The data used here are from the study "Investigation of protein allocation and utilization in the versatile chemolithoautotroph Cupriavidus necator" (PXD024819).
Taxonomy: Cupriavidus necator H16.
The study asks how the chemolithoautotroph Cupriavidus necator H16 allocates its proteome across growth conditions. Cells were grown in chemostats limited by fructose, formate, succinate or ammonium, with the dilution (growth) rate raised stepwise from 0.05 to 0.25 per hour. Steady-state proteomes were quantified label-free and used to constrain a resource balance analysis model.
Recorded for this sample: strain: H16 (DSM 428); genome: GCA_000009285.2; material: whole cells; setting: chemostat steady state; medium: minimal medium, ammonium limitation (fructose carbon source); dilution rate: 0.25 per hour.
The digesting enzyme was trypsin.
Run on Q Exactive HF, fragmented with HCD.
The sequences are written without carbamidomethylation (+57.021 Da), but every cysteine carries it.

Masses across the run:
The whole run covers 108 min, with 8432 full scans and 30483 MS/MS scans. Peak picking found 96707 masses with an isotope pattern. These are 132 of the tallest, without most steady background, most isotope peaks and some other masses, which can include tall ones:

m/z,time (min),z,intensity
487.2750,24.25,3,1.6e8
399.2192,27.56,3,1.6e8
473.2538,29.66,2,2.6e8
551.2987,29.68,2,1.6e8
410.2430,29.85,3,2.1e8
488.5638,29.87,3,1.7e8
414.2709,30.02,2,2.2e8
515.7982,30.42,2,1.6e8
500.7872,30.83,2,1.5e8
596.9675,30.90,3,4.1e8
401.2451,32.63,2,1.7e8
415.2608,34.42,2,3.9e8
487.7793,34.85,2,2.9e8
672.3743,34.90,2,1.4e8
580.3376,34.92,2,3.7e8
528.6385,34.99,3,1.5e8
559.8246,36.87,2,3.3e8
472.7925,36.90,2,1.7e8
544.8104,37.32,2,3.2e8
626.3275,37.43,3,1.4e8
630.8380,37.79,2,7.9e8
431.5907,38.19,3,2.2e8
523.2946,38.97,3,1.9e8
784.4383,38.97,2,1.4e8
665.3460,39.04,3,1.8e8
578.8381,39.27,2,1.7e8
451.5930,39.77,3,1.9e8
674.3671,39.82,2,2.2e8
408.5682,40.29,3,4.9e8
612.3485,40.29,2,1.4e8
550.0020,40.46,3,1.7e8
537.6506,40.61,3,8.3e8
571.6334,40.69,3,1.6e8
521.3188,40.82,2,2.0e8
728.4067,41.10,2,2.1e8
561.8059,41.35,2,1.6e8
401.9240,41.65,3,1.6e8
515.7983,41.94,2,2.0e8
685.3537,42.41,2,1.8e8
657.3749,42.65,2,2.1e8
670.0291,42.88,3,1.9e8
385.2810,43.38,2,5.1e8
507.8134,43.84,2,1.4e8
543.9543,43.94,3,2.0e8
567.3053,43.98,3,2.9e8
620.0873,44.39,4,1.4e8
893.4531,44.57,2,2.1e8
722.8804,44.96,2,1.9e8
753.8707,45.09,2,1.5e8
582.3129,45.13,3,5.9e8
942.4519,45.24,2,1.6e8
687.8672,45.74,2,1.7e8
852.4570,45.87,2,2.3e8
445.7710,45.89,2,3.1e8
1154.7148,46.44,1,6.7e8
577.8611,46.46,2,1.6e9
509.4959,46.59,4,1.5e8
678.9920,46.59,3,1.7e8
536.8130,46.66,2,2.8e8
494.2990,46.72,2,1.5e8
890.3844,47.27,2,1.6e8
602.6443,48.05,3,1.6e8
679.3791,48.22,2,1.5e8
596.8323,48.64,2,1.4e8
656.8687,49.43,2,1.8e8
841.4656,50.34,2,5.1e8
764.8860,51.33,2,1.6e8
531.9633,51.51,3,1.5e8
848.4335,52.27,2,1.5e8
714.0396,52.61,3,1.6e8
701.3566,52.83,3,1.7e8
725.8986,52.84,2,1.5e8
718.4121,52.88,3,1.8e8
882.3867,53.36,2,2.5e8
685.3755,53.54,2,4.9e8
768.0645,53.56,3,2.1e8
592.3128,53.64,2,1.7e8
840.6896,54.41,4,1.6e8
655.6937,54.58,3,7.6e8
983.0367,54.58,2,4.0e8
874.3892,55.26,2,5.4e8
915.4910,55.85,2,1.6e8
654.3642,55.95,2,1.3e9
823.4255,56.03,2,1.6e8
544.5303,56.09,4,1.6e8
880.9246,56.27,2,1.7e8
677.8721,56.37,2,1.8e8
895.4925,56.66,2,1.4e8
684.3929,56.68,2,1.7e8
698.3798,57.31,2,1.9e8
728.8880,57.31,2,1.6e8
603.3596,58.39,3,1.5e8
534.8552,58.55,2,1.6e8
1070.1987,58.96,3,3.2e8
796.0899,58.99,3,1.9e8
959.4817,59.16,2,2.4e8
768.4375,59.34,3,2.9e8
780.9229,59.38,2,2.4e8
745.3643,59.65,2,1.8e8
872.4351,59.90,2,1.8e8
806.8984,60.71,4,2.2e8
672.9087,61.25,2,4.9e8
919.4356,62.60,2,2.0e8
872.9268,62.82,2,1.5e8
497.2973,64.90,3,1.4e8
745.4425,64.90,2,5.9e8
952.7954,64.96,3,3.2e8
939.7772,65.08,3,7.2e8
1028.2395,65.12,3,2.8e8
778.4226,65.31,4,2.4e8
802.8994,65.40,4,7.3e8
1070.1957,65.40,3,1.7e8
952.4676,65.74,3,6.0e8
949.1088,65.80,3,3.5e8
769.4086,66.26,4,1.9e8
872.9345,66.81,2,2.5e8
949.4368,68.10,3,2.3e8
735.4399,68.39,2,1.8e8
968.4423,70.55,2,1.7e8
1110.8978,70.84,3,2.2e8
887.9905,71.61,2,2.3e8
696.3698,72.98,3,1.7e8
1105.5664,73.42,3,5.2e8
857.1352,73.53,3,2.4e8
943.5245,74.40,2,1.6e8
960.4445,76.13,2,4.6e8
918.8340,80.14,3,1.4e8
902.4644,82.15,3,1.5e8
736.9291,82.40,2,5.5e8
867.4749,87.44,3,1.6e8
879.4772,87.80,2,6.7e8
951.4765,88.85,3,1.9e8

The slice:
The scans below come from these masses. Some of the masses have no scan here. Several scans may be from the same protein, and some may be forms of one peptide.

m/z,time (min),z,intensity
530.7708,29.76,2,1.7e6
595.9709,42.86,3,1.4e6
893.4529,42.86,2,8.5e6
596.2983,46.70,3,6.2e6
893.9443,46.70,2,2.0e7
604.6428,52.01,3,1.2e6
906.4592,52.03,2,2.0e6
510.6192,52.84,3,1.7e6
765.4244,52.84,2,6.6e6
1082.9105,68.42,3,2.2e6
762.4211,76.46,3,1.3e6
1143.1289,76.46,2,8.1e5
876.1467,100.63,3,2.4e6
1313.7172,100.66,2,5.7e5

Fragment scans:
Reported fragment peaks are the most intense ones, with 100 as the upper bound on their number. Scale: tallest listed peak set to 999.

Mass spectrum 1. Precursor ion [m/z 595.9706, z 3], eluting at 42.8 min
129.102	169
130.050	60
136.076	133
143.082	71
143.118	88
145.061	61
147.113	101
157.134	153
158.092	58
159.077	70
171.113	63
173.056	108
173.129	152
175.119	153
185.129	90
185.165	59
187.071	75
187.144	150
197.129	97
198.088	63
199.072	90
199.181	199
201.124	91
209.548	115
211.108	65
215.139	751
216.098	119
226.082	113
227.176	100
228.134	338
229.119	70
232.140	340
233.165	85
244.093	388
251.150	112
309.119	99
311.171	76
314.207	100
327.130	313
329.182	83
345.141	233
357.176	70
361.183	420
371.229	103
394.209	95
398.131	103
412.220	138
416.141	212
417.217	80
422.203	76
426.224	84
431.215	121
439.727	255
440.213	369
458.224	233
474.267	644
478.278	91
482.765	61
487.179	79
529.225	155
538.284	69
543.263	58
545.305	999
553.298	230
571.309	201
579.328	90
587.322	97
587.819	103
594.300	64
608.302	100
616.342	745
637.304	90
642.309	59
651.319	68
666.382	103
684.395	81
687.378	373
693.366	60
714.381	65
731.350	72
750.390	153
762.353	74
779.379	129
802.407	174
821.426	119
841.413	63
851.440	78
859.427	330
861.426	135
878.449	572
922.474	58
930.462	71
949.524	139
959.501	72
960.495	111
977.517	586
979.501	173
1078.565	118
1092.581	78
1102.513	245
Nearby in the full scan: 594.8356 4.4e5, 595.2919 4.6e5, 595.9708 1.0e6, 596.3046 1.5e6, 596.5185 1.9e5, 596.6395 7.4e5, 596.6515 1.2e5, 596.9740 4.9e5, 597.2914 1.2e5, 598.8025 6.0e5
Rank 1: ENTIIIDGAGDAAAIEGR
Match confidence: firm, 99%
From: Chaperonin GroEL (groEL, Q0KDR7)
Explained peaks:
175.119 y1
232.140 y2
361.183 y3
474.267 y4
545.305 y5
616.342 y6
687.378 y7
802.407 y8
859.427 y9
930.462 y10
1102.513 y12
608.302 y13++
244.093 b2
345.141 b3
458.224 b4
571.309 b5
684.395 b6
158.092 y1-NH3
841.413 y9-H2O
226.082 b2-H2O
327.130 b3-H2O
440.213 b4-H2O
553.298 b5-H2O
666.382 b6-H2O
216.098 a2
143.082 int. AA
145.061 int. DG-CO
157.134 int. AI-CO
159.077 int. DA-CO
173.056 int. DG
185.129 int. AI
187.071 int. DA
187.144 int. TI-CO
197.129 int. TI-H2O
199.181 int. II-CO
201.124 int. ID-CO
215.139 int. TI
227.176 int. II
229.119 int. ID
311.171 int. NTI-H2O
329.182 int. NTI
357.176 int. IDGA

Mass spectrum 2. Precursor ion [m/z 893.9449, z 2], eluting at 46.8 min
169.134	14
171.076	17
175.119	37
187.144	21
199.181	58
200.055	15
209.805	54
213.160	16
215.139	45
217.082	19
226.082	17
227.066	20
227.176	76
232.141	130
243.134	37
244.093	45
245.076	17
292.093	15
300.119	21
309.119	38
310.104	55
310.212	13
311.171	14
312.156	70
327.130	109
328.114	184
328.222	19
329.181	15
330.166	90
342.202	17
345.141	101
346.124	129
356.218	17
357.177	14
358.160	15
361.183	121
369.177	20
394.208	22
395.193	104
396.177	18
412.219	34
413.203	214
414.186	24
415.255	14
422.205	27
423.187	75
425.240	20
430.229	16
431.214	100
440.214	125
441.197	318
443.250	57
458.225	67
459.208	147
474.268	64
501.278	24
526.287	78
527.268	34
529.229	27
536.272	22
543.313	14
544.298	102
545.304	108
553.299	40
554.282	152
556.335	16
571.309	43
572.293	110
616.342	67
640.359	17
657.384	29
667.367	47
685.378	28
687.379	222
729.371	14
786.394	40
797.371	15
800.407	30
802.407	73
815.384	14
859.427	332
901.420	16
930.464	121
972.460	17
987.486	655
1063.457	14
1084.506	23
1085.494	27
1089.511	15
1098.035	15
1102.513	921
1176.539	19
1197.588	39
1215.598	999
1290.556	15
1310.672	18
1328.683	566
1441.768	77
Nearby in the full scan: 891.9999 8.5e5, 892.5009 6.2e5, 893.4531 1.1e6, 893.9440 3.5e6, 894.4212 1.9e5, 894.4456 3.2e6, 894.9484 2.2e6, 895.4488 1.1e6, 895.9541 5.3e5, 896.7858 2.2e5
Compared with scan 1, the neutral mass is about 0.99 Da heavier. Recurring here: scan 1's y4, y5, y6, y7, y8, y9, y10 and y12. Moved by the same mass: that scan's b2 to 245.076, b3 to 346.124, b4 to 459.208, b5 to 572.293, b6 to 685.378.
Rank 1: EN(+0.98)TIIIDGAGDAAAIEGR
Match confidence: good, 85%
Lower-ranked matches: another sequence or form (speculative, 15%)
From: Chaperonin GroEL (groEL, Q0KDR7)
Explained peaks:
175.119 y1
232.141 y2
361.183 y3
474.268 y4
545.304 y5
616.342 y6
687.379 y7
802.407 y8
859.427 y9
930.464 y10
987.486 y11
1102.513 y12
1215.598 y13
1328.683 y14
1441.768 y15
245.076 b2
346.124 b3
459.208 b4
572.293 b5
685.378 b6
800.407 b7
1084.506 y12-H2O
1085.494 y12-NH3
1197.588 y13-H2O
1310.672 y14-H2O
227.066 b2-H2O
328.114 b3-H2O
441.197 b4-H2O
554.282 b5-H2O
667.367 b6-H2O
217.082 a2
431.214 a4
544.298 a5
657.384 a6
187.144 int. TI-CO
199.181 int. II-CO
215.139 int. TI
227.176 int. II
243.134 int. IE
244.093 int. DGA
310.212 int. TII-H2O
312.156 int. N(+0.98)TI-H2O
328.222 int. TII
330.166 int. N(+0.98)TI
342.202 int. IID
357.177 int. IDGA
443.250 int. N(+0.98)TII

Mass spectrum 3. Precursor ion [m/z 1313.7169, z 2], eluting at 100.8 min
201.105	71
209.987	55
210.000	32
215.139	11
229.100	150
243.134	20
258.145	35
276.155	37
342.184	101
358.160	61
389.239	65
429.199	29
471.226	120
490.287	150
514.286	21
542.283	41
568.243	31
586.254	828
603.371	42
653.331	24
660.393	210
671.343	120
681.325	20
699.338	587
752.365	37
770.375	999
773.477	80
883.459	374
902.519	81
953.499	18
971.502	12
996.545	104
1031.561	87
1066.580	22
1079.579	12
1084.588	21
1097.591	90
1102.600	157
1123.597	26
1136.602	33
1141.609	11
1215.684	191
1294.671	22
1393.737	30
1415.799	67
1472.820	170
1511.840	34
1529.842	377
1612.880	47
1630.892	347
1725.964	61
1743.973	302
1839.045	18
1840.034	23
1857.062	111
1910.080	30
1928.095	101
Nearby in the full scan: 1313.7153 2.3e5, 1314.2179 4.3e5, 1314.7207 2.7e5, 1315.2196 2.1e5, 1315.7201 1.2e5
Rank 1: (+26.02)-AMLEDIAILTGGTVIAEEIGLTLEK
Match confidence: good, 90%
From: Chaperonin GroEL (groEL, Q0KDR7)
Explained peaks:
276.155 y2
389.239 y3
490.287 y4
603.371 y5
660.393 y6
773.477 y7
902.519 y8
1031.561 y9
1102.600 y10
1215.684 y11
1415.799 y13
1472.820 y14
1529.842 y15
1630.892 y16
1743.973 y17
1857.062 y18
1928.095 y19
229.100 b2
342.184 b3
471.226 b4
586.254 b5
699.338 b6
770.375 b7
883.459 b8
996.545 b9
1097.591 b10
258.145 y2-H2O
1084.588 y10-H2O
1511.840 y15-H2O
1612.880 y16-H2O
1725.964 y17-H2O
1839.045 y18-H2O
1840.034 y18-NH3
1910.080 y19-H2O
568.243 b5-H2O
681.325 b6-H2O
752.365 b7-H2O
1079.579 b10-H2O
1136.602 b11-H2O
1294.671 b13-H2O
1393.737 b14-H2O
201.105 a2
671.343 a6
215.139 int. LT
243.134 int. LE
358.160 int. LED
429.199 int. EDIA

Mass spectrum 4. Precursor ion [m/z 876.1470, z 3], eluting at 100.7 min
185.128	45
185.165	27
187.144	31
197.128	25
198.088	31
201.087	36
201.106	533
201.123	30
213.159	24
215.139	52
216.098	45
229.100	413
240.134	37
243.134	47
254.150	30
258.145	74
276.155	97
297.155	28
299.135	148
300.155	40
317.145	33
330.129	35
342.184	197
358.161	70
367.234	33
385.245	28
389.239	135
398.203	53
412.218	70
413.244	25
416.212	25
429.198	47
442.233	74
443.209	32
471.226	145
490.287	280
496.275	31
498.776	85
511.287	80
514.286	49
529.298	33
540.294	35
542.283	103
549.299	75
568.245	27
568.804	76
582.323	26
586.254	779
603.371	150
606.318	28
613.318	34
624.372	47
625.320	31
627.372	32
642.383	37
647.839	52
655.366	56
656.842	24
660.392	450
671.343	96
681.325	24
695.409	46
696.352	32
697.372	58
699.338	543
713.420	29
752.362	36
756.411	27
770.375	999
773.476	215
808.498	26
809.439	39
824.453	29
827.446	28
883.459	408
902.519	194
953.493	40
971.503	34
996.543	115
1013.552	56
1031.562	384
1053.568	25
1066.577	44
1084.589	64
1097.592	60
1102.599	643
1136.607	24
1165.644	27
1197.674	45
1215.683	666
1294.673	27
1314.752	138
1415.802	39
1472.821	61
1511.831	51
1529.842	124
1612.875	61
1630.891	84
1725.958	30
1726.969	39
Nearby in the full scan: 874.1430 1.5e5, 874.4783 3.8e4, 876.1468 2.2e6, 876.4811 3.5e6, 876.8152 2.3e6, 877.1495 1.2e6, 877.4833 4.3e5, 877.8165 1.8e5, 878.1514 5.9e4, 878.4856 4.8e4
The same neutral mass as scan 3, in a different charge state and at about the same time. Shared peaks include that scan's y8, y9, y10, y11, y13, y14, y15 and y16.
Rank 1: (+26.02)-AMLEDIAILTGGTVIAEEIGLTLEK
Match confidence: good, 85%
Lower-ranked matches: another sequence or form (speculative, 15%)
From: Chaperonin GroEL (groEL, Q0KDR7)
Explained peaks:
276.155 y2
389.239 y3
490.287 y4
603.371 y5
660.392 y6
773.476 y7
902.519 y8
1031.562 y9
1102.599 y10
1215.683 y11
1314.752 y12
1415.802 y13
1472.821 y14
1529.842 y15
1630.891 y16
229.100 b2
342.184 b3
471.226 b4
586.254 b5
699.338 b6
770.375 b7
883.459 b8
996.543 b9
1097.592 b10
258.145 y2-H2O
642.383 y6-H2O
1013.552 y9-H2O
1084.589 y10-H2O
1197.674 y11-H2O
1511.831 y15-H2O
1612.875 y16-H2O
1725.958 y17-H2O
568.245 b5-H2O
681.325 b6-H2O
752.362 b7-H2O
1136.607 b11-H2O
1294.673 b13-H2O
201.106 a2
671.343 a6
185.128 int. IA
185.165 int. VI-CO
187.144 int. LT-CO
197.128 int. LT-H2O
198.088 int. TGG-H2O
201.087 int. AE
201.123 int. TV
213.159 int. VI
215.139 int. LT
216.098 int. TGG
243.134 int. LE
300.155 int. DIA
317.145 int. TGGT
330.129 int. AEE
358.161 int. LED
385.245 int. ILTG
429.198 int. EDIA
1726.969 y17-H2O iso1

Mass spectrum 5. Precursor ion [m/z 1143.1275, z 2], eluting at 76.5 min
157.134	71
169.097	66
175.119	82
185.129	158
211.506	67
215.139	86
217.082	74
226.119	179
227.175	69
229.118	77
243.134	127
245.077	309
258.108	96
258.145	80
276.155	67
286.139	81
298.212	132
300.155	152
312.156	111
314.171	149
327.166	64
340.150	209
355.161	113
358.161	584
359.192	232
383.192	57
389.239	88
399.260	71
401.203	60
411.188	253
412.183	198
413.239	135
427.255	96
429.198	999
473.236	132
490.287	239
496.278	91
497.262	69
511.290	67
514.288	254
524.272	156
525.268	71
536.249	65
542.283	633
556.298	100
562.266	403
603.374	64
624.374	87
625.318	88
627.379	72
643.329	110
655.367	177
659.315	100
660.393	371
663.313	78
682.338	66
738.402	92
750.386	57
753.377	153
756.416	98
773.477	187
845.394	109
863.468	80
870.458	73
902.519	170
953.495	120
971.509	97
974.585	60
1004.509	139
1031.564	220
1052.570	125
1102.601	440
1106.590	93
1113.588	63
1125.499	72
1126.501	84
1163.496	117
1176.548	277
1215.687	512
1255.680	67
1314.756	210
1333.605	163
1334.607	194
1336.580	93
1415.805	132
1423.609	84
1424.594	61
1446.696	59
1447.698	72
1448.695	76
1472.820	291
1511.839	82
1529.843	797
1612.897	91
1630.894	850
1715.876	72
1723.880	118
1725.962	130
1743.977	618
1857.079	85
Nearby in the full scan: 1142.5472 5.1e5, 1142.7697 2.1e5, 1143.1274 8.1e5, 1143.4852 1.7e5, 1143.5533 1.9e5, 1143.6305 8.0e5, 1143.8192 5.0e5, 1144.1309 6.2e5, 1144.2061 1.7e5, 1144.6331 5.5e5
Against scan 4, this peptide measures about 341.18 Da lighter. The peaks in common include scan 4's y9, y10, y11, y12, y13, y14, y15 and y16. Moved by the same mass: that scan's b5 to 245.077 (b2 here), b6 to 358.161 (b3 here), b7 to 429.198 (b4 here), b8 to 542.283 (b5 here), b9 to 655.367 (b6 here).
Rank 1: EDIAILTGGTVIAEEIGLTLEK
Match confidence: firm, 99%
From: Chaperonin GroEL (groEL, Q0KDR7)
Explained peaks:
276.155 y2
389.239 y3
490.287 y4
603.374 y5
660.393 y6
773.477 y7
902.519 y8
1031.564 y9
1102.601 y10
1215.687 y11
1314.756 y12
1415.805 y13
1472.820 y14
1529.843 y15
1630.894 y16
1743.977 y17
245.077 b2
358.161 b3
429.198 b4
542.283 b5
655.367 b6
756.416 b7
870.458 b9
971.509 b10
258.145 y2-H2O
1511.839 y15-H2O
1725.962 y17-H2O
340.150 b3-H2O
411.188 b4-H2O
524.272 b5-H2O
738.402 b7-H2O
953.495 b10-H2O
1052.570 b11-H2O
217.082 a2
401.203 a4
514.288 a5
157.134 int. IA-CO
185.129 int. IA
215.139 int. LT
227.175 int. IL
229.118 int. DI
243.134 int. EI
298.212 int. IAI
300.155 int. DIA
314.171 int. IAE
399.260 int. AILT
413.239 int. DIAI

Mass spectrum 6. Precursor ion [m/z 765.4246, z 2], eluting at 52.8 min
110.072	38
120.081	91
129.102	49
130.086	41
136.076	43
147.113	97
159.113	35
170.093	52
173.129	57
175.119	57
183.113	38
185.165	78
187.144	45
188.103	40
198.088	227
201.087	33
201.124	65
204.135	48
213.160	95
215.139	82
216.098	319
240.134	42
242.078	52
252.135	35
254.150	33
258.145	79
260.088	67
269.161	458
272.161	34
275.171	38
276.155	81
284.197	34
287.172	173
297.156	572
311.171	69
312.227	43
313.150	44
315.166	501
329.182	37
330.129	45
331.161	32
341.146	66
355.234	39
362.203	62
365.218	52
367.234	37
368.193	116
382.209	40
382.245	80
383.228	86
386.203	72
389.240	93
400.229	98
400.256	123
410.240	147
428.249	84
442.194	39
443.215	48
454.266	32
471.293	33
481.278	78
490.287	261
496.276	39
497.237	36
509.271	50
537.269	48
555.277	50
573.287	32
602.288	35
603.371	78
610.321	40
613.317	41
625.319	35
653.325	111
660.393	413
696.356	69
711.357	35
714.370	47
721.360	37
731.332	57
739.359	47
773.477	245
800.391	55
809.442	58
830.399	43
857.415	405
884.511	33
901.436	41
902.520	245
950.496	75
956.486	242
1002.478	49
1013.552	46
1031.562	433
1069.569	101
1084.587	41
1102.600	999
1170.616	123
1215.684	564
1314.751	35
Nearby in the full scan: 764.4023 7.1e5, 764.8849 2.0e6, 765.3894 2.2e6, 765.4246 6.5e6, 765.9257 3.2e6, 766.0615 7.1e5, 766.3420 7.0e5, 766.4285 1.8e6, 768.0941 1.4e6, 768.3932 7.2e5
Relative to scan 5, the neutral mass is about 755.41 Da lighter. Shared peaks include scan 5's y5, y6, y7, y8, y9, y10, y11 and y12. Moved by the same mass: scan 5's b10 to 216.098 (b3 here).
Rank 1: GGTVIAEEIGLTLEK
Match confidence: firm, 99%
From: Chaperonin GroEL (groEL, Q0KDR7)
Explained peaks:
147.113 y1
276.155 y2
389.240 y3
490.287 y4
603.371 y5
660.393 y6
773.477 y7
902.520 y8
1031.562 y9
1102.600 y10
1215.684 y11
1314.751 y12
216.098 b3
315.166 b4
428.249 b5
129.102 y1-H2O
130.086 y1-NH3
258.145 y2-H2O
884.511 y8-H2O
1013.552 y9-H2O
1084.587 y10-H2O
198.088 b3-H2O
297.156 b4-H2O
410.240 b5-H2O
481.278 b6-H2O
610.321 b7-H2O
739.359 b8-H2O
188.103 a3
287.172 a4
400.256 a5
173.129 int. TV-CO
183.113 int. TV-H2O
185.165 int. VI-CO
187.144 int. LT-CO
201.087 int. AE
201.124 int. TV
213.160 int. VI
215.139 int. LT
254.150 int. GLT-H2O
272.161 int. GLT
284.197 int. VIA
330.129 int. AEE
443.215 int. IAEE

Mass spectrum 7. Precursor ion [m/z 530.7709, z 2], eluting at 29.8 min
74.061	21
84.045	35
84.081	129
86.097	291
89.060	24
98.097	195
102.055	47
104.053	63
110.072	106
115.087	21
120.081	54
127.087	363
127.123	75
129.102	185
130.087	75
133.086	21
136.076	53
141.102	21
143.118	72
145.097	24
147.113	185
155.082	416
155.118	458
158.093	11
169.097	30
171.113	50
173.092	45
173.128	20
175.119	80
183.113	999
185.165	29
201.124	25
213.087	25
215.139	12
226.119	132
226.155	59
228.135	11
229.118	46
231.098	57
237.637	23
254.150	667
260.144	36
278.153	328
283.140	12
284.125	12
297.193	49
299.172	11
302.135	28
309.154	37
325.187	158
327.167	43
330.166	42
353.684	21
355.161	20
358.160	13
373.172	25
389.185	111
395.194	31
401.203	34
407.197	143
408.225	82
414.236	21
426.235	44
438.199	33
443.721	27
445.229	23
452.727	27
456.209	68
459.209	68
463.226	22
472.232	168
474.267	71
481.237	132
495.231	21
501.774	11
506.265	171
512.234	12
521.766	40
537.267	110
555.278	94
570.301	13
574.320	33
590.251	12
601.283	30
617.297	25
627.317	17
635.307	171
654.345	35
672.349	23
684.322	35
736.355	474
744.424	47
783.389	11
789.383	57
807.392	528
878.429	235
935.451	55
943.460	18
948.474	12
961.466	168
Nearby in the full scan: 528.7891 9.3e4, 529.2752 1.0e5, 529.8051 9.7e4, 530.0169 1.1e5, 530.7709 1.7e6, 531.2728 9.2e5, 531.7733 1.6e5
Rank 1: (+26.02)-VGAATEVEMK
Match confidence: fair, 70%
Lower-ranked matches: another sequence or form (speculative, 30%)
From: Chaperonin GroEL (groEL, Q0KDR7), if the peptide is right
Explained peaks:
147.113 y1
278.153 y2
407.197 y3
506.265 y4
635.307 y5
736.355 y6
807.392 y7
878.429 y8
935.451 y9
183.113 b2
254.150 b3
325.187 b4
426.235 b5
555.278 b6
654.345 b7
783.389 b8
129.102 y1-H2O
130.087 y1-NH3
260.144 y2-H2O
389.185 y3-H2O
617.297 y5-H2O
309.154 y5-H2O++
789.383 y7-H2O
395.194 y7-H2O++
408.225 b5-H2O
537.267 b6-H2O
98.097 a1
155.118 a2
226.155 a3
297.193 a4
521.766 prec-H2O++
145.097 int. AT-CO
155.082 int. AT-H2O
173.092 int. AT
201.124 int. EV-CO
213.087 int. TE-H2O
229.118 int. EV
231.098 int. TE
284.125 int. ATE-H2O
302.135 int. ATE
330.166 int. TEV
358.160 int. EVE
373.172 int. AATE
401.203 int. ATEV
459.209 int. TEVE
74.061 immonium T
84.045 immonium E-H2O
84.081 immonium K-NH3
102.055 immonium E
104.053 immonium M

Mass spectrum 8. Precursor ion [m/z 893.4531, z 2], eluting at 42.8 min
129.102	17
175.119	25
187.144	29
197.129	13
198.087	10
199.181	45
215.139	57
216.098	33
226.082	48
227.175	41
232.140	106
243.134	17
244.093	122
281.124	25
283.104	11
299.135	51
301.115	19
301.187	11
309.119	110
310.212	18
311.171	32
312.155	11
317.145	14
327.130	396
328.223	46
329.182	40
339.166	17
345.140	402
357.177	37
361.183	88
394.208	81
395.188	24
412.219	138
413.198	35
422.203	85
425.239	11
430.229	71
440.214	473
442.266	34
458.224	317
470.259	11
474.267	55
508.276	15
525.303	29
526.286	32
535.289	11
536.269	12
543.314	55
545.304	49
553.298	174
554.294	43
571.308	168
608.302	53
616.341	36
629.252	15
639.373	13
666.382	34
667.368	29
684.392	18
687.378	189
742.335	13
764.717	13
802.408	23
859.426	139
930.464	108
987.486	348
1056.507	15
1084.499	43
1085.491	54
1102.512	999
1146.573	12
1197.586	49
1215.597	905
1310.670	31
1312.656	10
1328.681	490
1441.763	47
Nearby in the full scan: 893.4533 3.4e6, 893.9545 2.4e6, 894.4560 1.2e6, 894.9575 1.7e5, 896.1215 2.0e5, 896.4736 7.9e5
The same neutral mass as scan 1, in a different charge state and at about the same time. The peaks in common include that scan's y5, y6, y7, y8, y9, y10, y12 and y13++.
Rank 1: ENTIIIDGAGDAAAIEGR
Match confidence: firm, 99%
From: Chaperonin GroEL (groEL, Q0KDR7)
Explained peaks:
175.119 y1
232.140 y2
361.183 y3
474.267 y4
545.304 y5
616.341 y6
687.378 y7
802.408 y8
859.426 y9
930.464 y10
987.486 y11
1102.512 y12
1215.597 y13
608.302 y13++
1328.681 y14
1441.763 y15
244.093 b2
345.140 b3
458.224 b4
571.308 b5
684.392 b6
1084.499 y12-H2O
1085.491 y12-NH3
1197.586 y13-H2O
1310.670 y14-H2O
226.082 b2-H2O
327.130 b3-H2O
440.214 b4-H2O
553.298 b5-H2O
666.382 b6-H2O
667.368 b6-NH3
216.098 a2
317.145 a3
430.229 a4
543.314 a5
187.144 int. TI-CO
197.129 int. TI-H2O
199.181 int. II-CO
215.139 int. TI
227.175 int. II
243.134 int. IE
301.115 int. DGAG
310.212 int. TII-H2O
311.171 int. NTI-H2O
328.223 int. TII
329.182 int. NTI
357.177 int. IDGA
442.266 int. NTII

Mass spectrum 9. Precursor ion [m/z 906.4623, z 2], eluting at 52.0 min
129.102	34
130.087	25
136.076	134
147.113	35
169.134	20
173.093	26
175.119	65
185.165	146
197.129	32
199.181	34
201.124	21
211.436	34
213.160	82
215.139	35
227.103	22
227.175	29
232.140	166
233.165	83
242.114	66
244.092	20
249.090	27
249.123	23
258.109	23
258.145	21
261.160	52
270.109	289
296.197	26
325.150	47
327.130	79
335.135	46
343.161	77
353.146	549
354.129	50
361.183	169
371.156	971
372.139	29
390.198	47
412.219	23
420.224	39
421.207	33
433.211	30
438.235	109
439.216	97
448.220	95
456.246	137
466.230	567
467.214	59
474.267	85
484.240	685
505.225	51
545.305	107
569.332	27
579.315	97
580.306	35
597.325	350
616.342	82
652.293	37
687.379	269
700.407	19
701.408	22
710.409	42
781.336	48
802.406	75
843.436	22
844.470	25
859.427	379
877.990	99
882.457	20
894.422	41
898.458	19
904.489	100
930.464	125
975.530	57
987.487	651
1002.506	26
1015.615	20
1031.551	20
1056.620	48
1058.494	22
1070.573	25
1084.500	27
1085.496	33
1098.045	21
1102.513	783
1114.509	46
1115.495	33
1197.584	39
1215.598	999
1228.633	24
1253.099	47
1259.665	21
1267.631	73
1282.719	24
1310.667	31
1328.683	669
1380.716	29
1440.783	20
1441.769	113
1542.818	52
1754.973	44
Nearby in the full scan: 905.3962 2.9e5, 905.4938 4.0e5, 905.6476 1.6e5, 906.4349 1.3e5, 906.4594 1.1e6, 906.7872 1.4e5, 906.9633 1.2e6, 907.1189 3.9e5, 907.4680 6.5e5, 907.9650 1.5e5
Compared with scan 8, this peptide measures about 26.02 Da heavier. Shared peaks include that scan's y8, y9, y10, y11, y12, y13, y14 and y15. Shifted by that mass: that scan's b2 to 270.109, b3 to 371.156, b4 to 484.240, b5 to 597.325, b6 to 710.409.
Rank 1: (+26.02)-ENTIIIDGAGDAAAIEGR
Match confidence: good, 90%
From: Chaperonin GroEL (groEL, Q0KDR7)
Explained peaks:
175.119 y1
232.140 y2
361.183 y3
474.267 y4
545.305 y5
616.342 y6
687.379 y7
802.406 y8
859.427 y9
930.464 y10
987.487 y11
1102.513 y12
1215.598 y13
1328.683 y14
1441.769 y15
1542.818 y16
270.109 b2
371.156 b3
484.240 b4
597.325 b5
710.409 b6
882.457 b8
1084.500 y12-H2O
1085.496 y12-NH3
1197.584 y13-H2O
1310.667 y14-H2O
353.146 b3-H2O
354.129 b3-NH3
466.230 b4-H2O
467.214 b4-NH3
579.315 b5-H2O
242.114 a2
343.161 a3
456.246 a4
569.332 a5
197.129 int. TI-H2O
199.181 int. II-CO
215.139 int. TI
227.175 int. II
244.092 int. DGA
258.109 int. DAA

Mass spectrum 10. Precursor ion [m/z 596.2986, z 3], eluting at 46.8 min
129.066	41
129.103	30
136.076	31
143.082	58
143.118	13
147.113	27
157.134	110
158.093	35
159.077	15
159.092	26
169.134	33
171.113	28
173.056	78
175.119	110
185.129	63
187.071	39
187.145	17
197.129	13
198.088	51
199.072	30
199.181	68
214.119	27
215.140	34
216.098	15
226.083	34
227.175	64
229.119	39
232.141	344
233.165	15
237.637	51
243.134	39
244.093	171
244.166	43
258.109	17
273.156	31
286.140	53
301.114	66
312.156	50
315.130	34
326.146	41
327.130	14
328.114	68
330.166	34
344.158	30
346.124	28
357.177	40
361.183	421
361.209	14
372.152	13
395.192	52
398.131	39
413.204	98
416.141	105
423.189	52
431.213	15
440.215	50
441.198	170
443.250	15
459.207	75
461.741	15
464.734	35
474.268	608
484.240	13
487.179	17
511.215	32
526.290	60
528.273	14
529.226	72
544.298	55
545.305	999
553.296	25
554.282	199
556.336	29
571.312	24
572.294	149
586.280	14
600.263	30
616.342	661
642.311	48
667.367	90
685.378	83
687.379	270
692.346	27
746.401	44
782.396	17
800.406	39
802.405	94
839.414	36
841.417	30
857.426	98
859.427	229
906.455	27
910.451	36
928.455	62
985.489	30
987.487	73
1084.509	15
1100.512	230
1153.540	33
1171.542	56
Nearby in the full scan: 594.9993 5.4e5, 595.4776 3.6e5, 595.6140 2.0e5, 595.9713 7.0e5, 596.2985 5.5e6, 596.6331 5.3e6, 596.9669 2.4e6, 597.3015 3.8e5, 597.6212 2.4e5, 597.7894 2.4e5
Rank 1: EN(+0.98)TIIIDGAGDAAAIEGR
Match confidence: speculative, 30%
Lower-ranked matches: another sequence or form (fair, 70%)
From: Chaperonin GroEL (groEL, Q0KDR7), if the peptide is right
Explained peaks:
175.119 y1
232.141 y2
361.183 y3
474.268 y4
237.637 y4++
545.305 y5
273.156 y5++
616.342 y6
687.379 y7
802.405 y8
859.427 y9
987.487 y11
346.124 b3
459.207 b4
572.294 b5
685.378 b6
800.406 b7
857.426 b8
928.455 b9
985.489 b10
1100.512 b11
1171.542 b12
158.093 y1-NH3
344.158 y3-NH3
528.273 y5-NH3
841.417 y9-H2O
1084.509 y12-H2O
328.114 b3-H2O
441.198 b4-H2O
554.282 b5-H2O
667.367 b6-H2O
782.396 b7-H2O
839.414 b8-H2O
910.451 b9-H2O
1153.540 b12-H2O
431.213 a4
544.298 a5
129.066 int. GA
143.082 int. AA
157.134 int. AI-CO
159.077 int. DA-CO
173.056 int. DG
185.129 int. AI
187.071 int. DA
187.145 int. TI-CO
197.129 int. TI-H2O
199.181 int. II-CO
214.119 int. AAA
215.140 int. TI
227.175 int. II
229.119 int. ID
243.134 int. IE
244.093 int. DGA
258.109 int. DAA
286.140 int. IDG
301.114 int. DGAG
312.156 int. N(+0.98)TI-H2O
315.130 int. AGDA
330.166 int. N(+0.98)TI
357.177 int. IDGA
443.250 int. N(+0.98)TII

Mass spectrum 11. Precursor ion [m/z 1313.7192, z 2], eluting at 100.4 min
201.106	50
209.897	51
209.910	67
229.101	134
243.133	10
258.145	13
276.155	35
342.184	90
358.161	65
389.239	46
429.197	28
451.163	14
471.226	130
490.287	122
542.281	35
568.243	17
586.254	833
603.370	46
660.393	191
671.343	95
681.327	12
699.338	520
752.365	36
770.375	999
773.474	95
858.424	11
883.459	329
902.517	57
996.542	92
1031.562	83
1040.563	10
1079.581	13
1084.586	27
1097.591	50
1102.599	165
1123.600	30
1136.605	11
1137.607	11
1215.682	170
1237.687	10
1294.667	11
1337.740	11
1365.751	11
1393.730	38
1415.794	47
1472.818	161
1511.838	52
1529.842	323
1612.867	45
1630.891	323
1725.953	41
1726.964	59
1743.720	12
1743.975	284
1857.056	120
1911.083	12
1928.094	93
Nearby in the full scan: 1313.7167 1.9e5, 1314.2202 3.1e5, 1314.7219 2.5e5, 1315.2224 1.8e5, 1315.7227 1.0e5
The same precursor as scan 3 and at about the same time. Recurring here: scan 3's y11, y13, y14, y15, y16, y17, y18 and y19.
Rank 1: (+26.02)-AMLEDIAILTGGTVIAEEIGLTLEK
Match confidence: good, 90%
From: Chaperonin GroEL (groEL, Q0KDR7)
Explained peaks:
276.155 y2
389.239 y3
490.287 y4
603.370 y5
660.393 y6
773.474 y7
902.517 y8
1031.562 y9
1102.599 y10
1215.682 y11
1415.794 y13
1472.818 y14
1529.842 y15
1630.891 y16
1743.975 y17
1857.056 y18
1928.094 y19
229.101 b2
342.184 b3
471.226 b4
586.254 b5
699.338 b6
770.375 b7
883.459 b8
996.542 b9
1097.591 b10
258.145 y2-H2O
1084.586 y10-H2O
1511.838 y15-H2O
1612.867 y16-H2O
1725.953 y17-H2O
1911.083 y19-NH3
568.243 b5-H2O
681.327 b6-H2O
752.365 b7-H2O
1079.581 b10-H2O
1136.605 b11-H2O
1294.667 b13-H2O
1393.730 b14-H2O
201.106 a2
671.343 a6
243.133 int. LE
358.161 int. LED
429.197 int. EDIA
1137.607 b11-H2O iso1
1726.964 y17-H2O iso1

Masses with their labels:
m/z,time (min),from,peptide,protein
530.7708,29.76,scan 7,(+26.02)-VGAATEVEMK (uncertain),"groEL, if the peptide is right"
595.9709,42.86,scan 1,ENTIIIDGAGDAAAIEGR,groEL
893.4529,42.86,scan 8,ENTIIIDGAGDAAAIEGR,groEL
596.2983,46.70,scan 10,EN(+0.98)TIIIDGAGDAAAIEGR (only a guess),"groEL, if the peptide is right"
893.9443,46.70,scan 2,EN(+0.98)TIIIDGAGDAAAIEGR,groEL
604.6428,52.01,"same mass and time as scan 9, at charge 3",(+26.02)-ENTIIIDGAGDAAAIEGR,groEL
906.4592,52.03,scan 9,(+26.02)-ENTIIIDGAGDAAAIEGR,groEL
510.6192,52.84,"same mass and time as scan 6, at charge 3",GGTVIAEEIGLTLEK,groEL
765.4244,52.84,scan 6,GGTVIAEEIGLTLEK,groEL
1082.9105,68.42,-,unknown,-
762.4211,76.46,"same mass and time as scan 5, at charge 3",EDIAILTGGTVIAEEIGLTLEK,groEL
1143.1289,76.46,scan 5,EDIAILTGGTVIAEEIGLTLEK,groEL
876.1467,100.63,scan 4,(+26.02)-AMLEDIAILTGGTVIAEEIGLTLEK,groEL
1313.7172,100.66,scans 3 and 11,(+26.02)-AMLEDIAILTGGTVIAEEIGLTLEK,groEL

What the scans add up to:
- Scans 1, 2, 3, 4, 5, 6, 8, 9 and 11: 4 peptides of Chaperonin GroEL (groEL, Q0KDR7). These scans cover residues 287-311 and 328-345 of its 547 residues. Scans 7 and 10 may belong here too.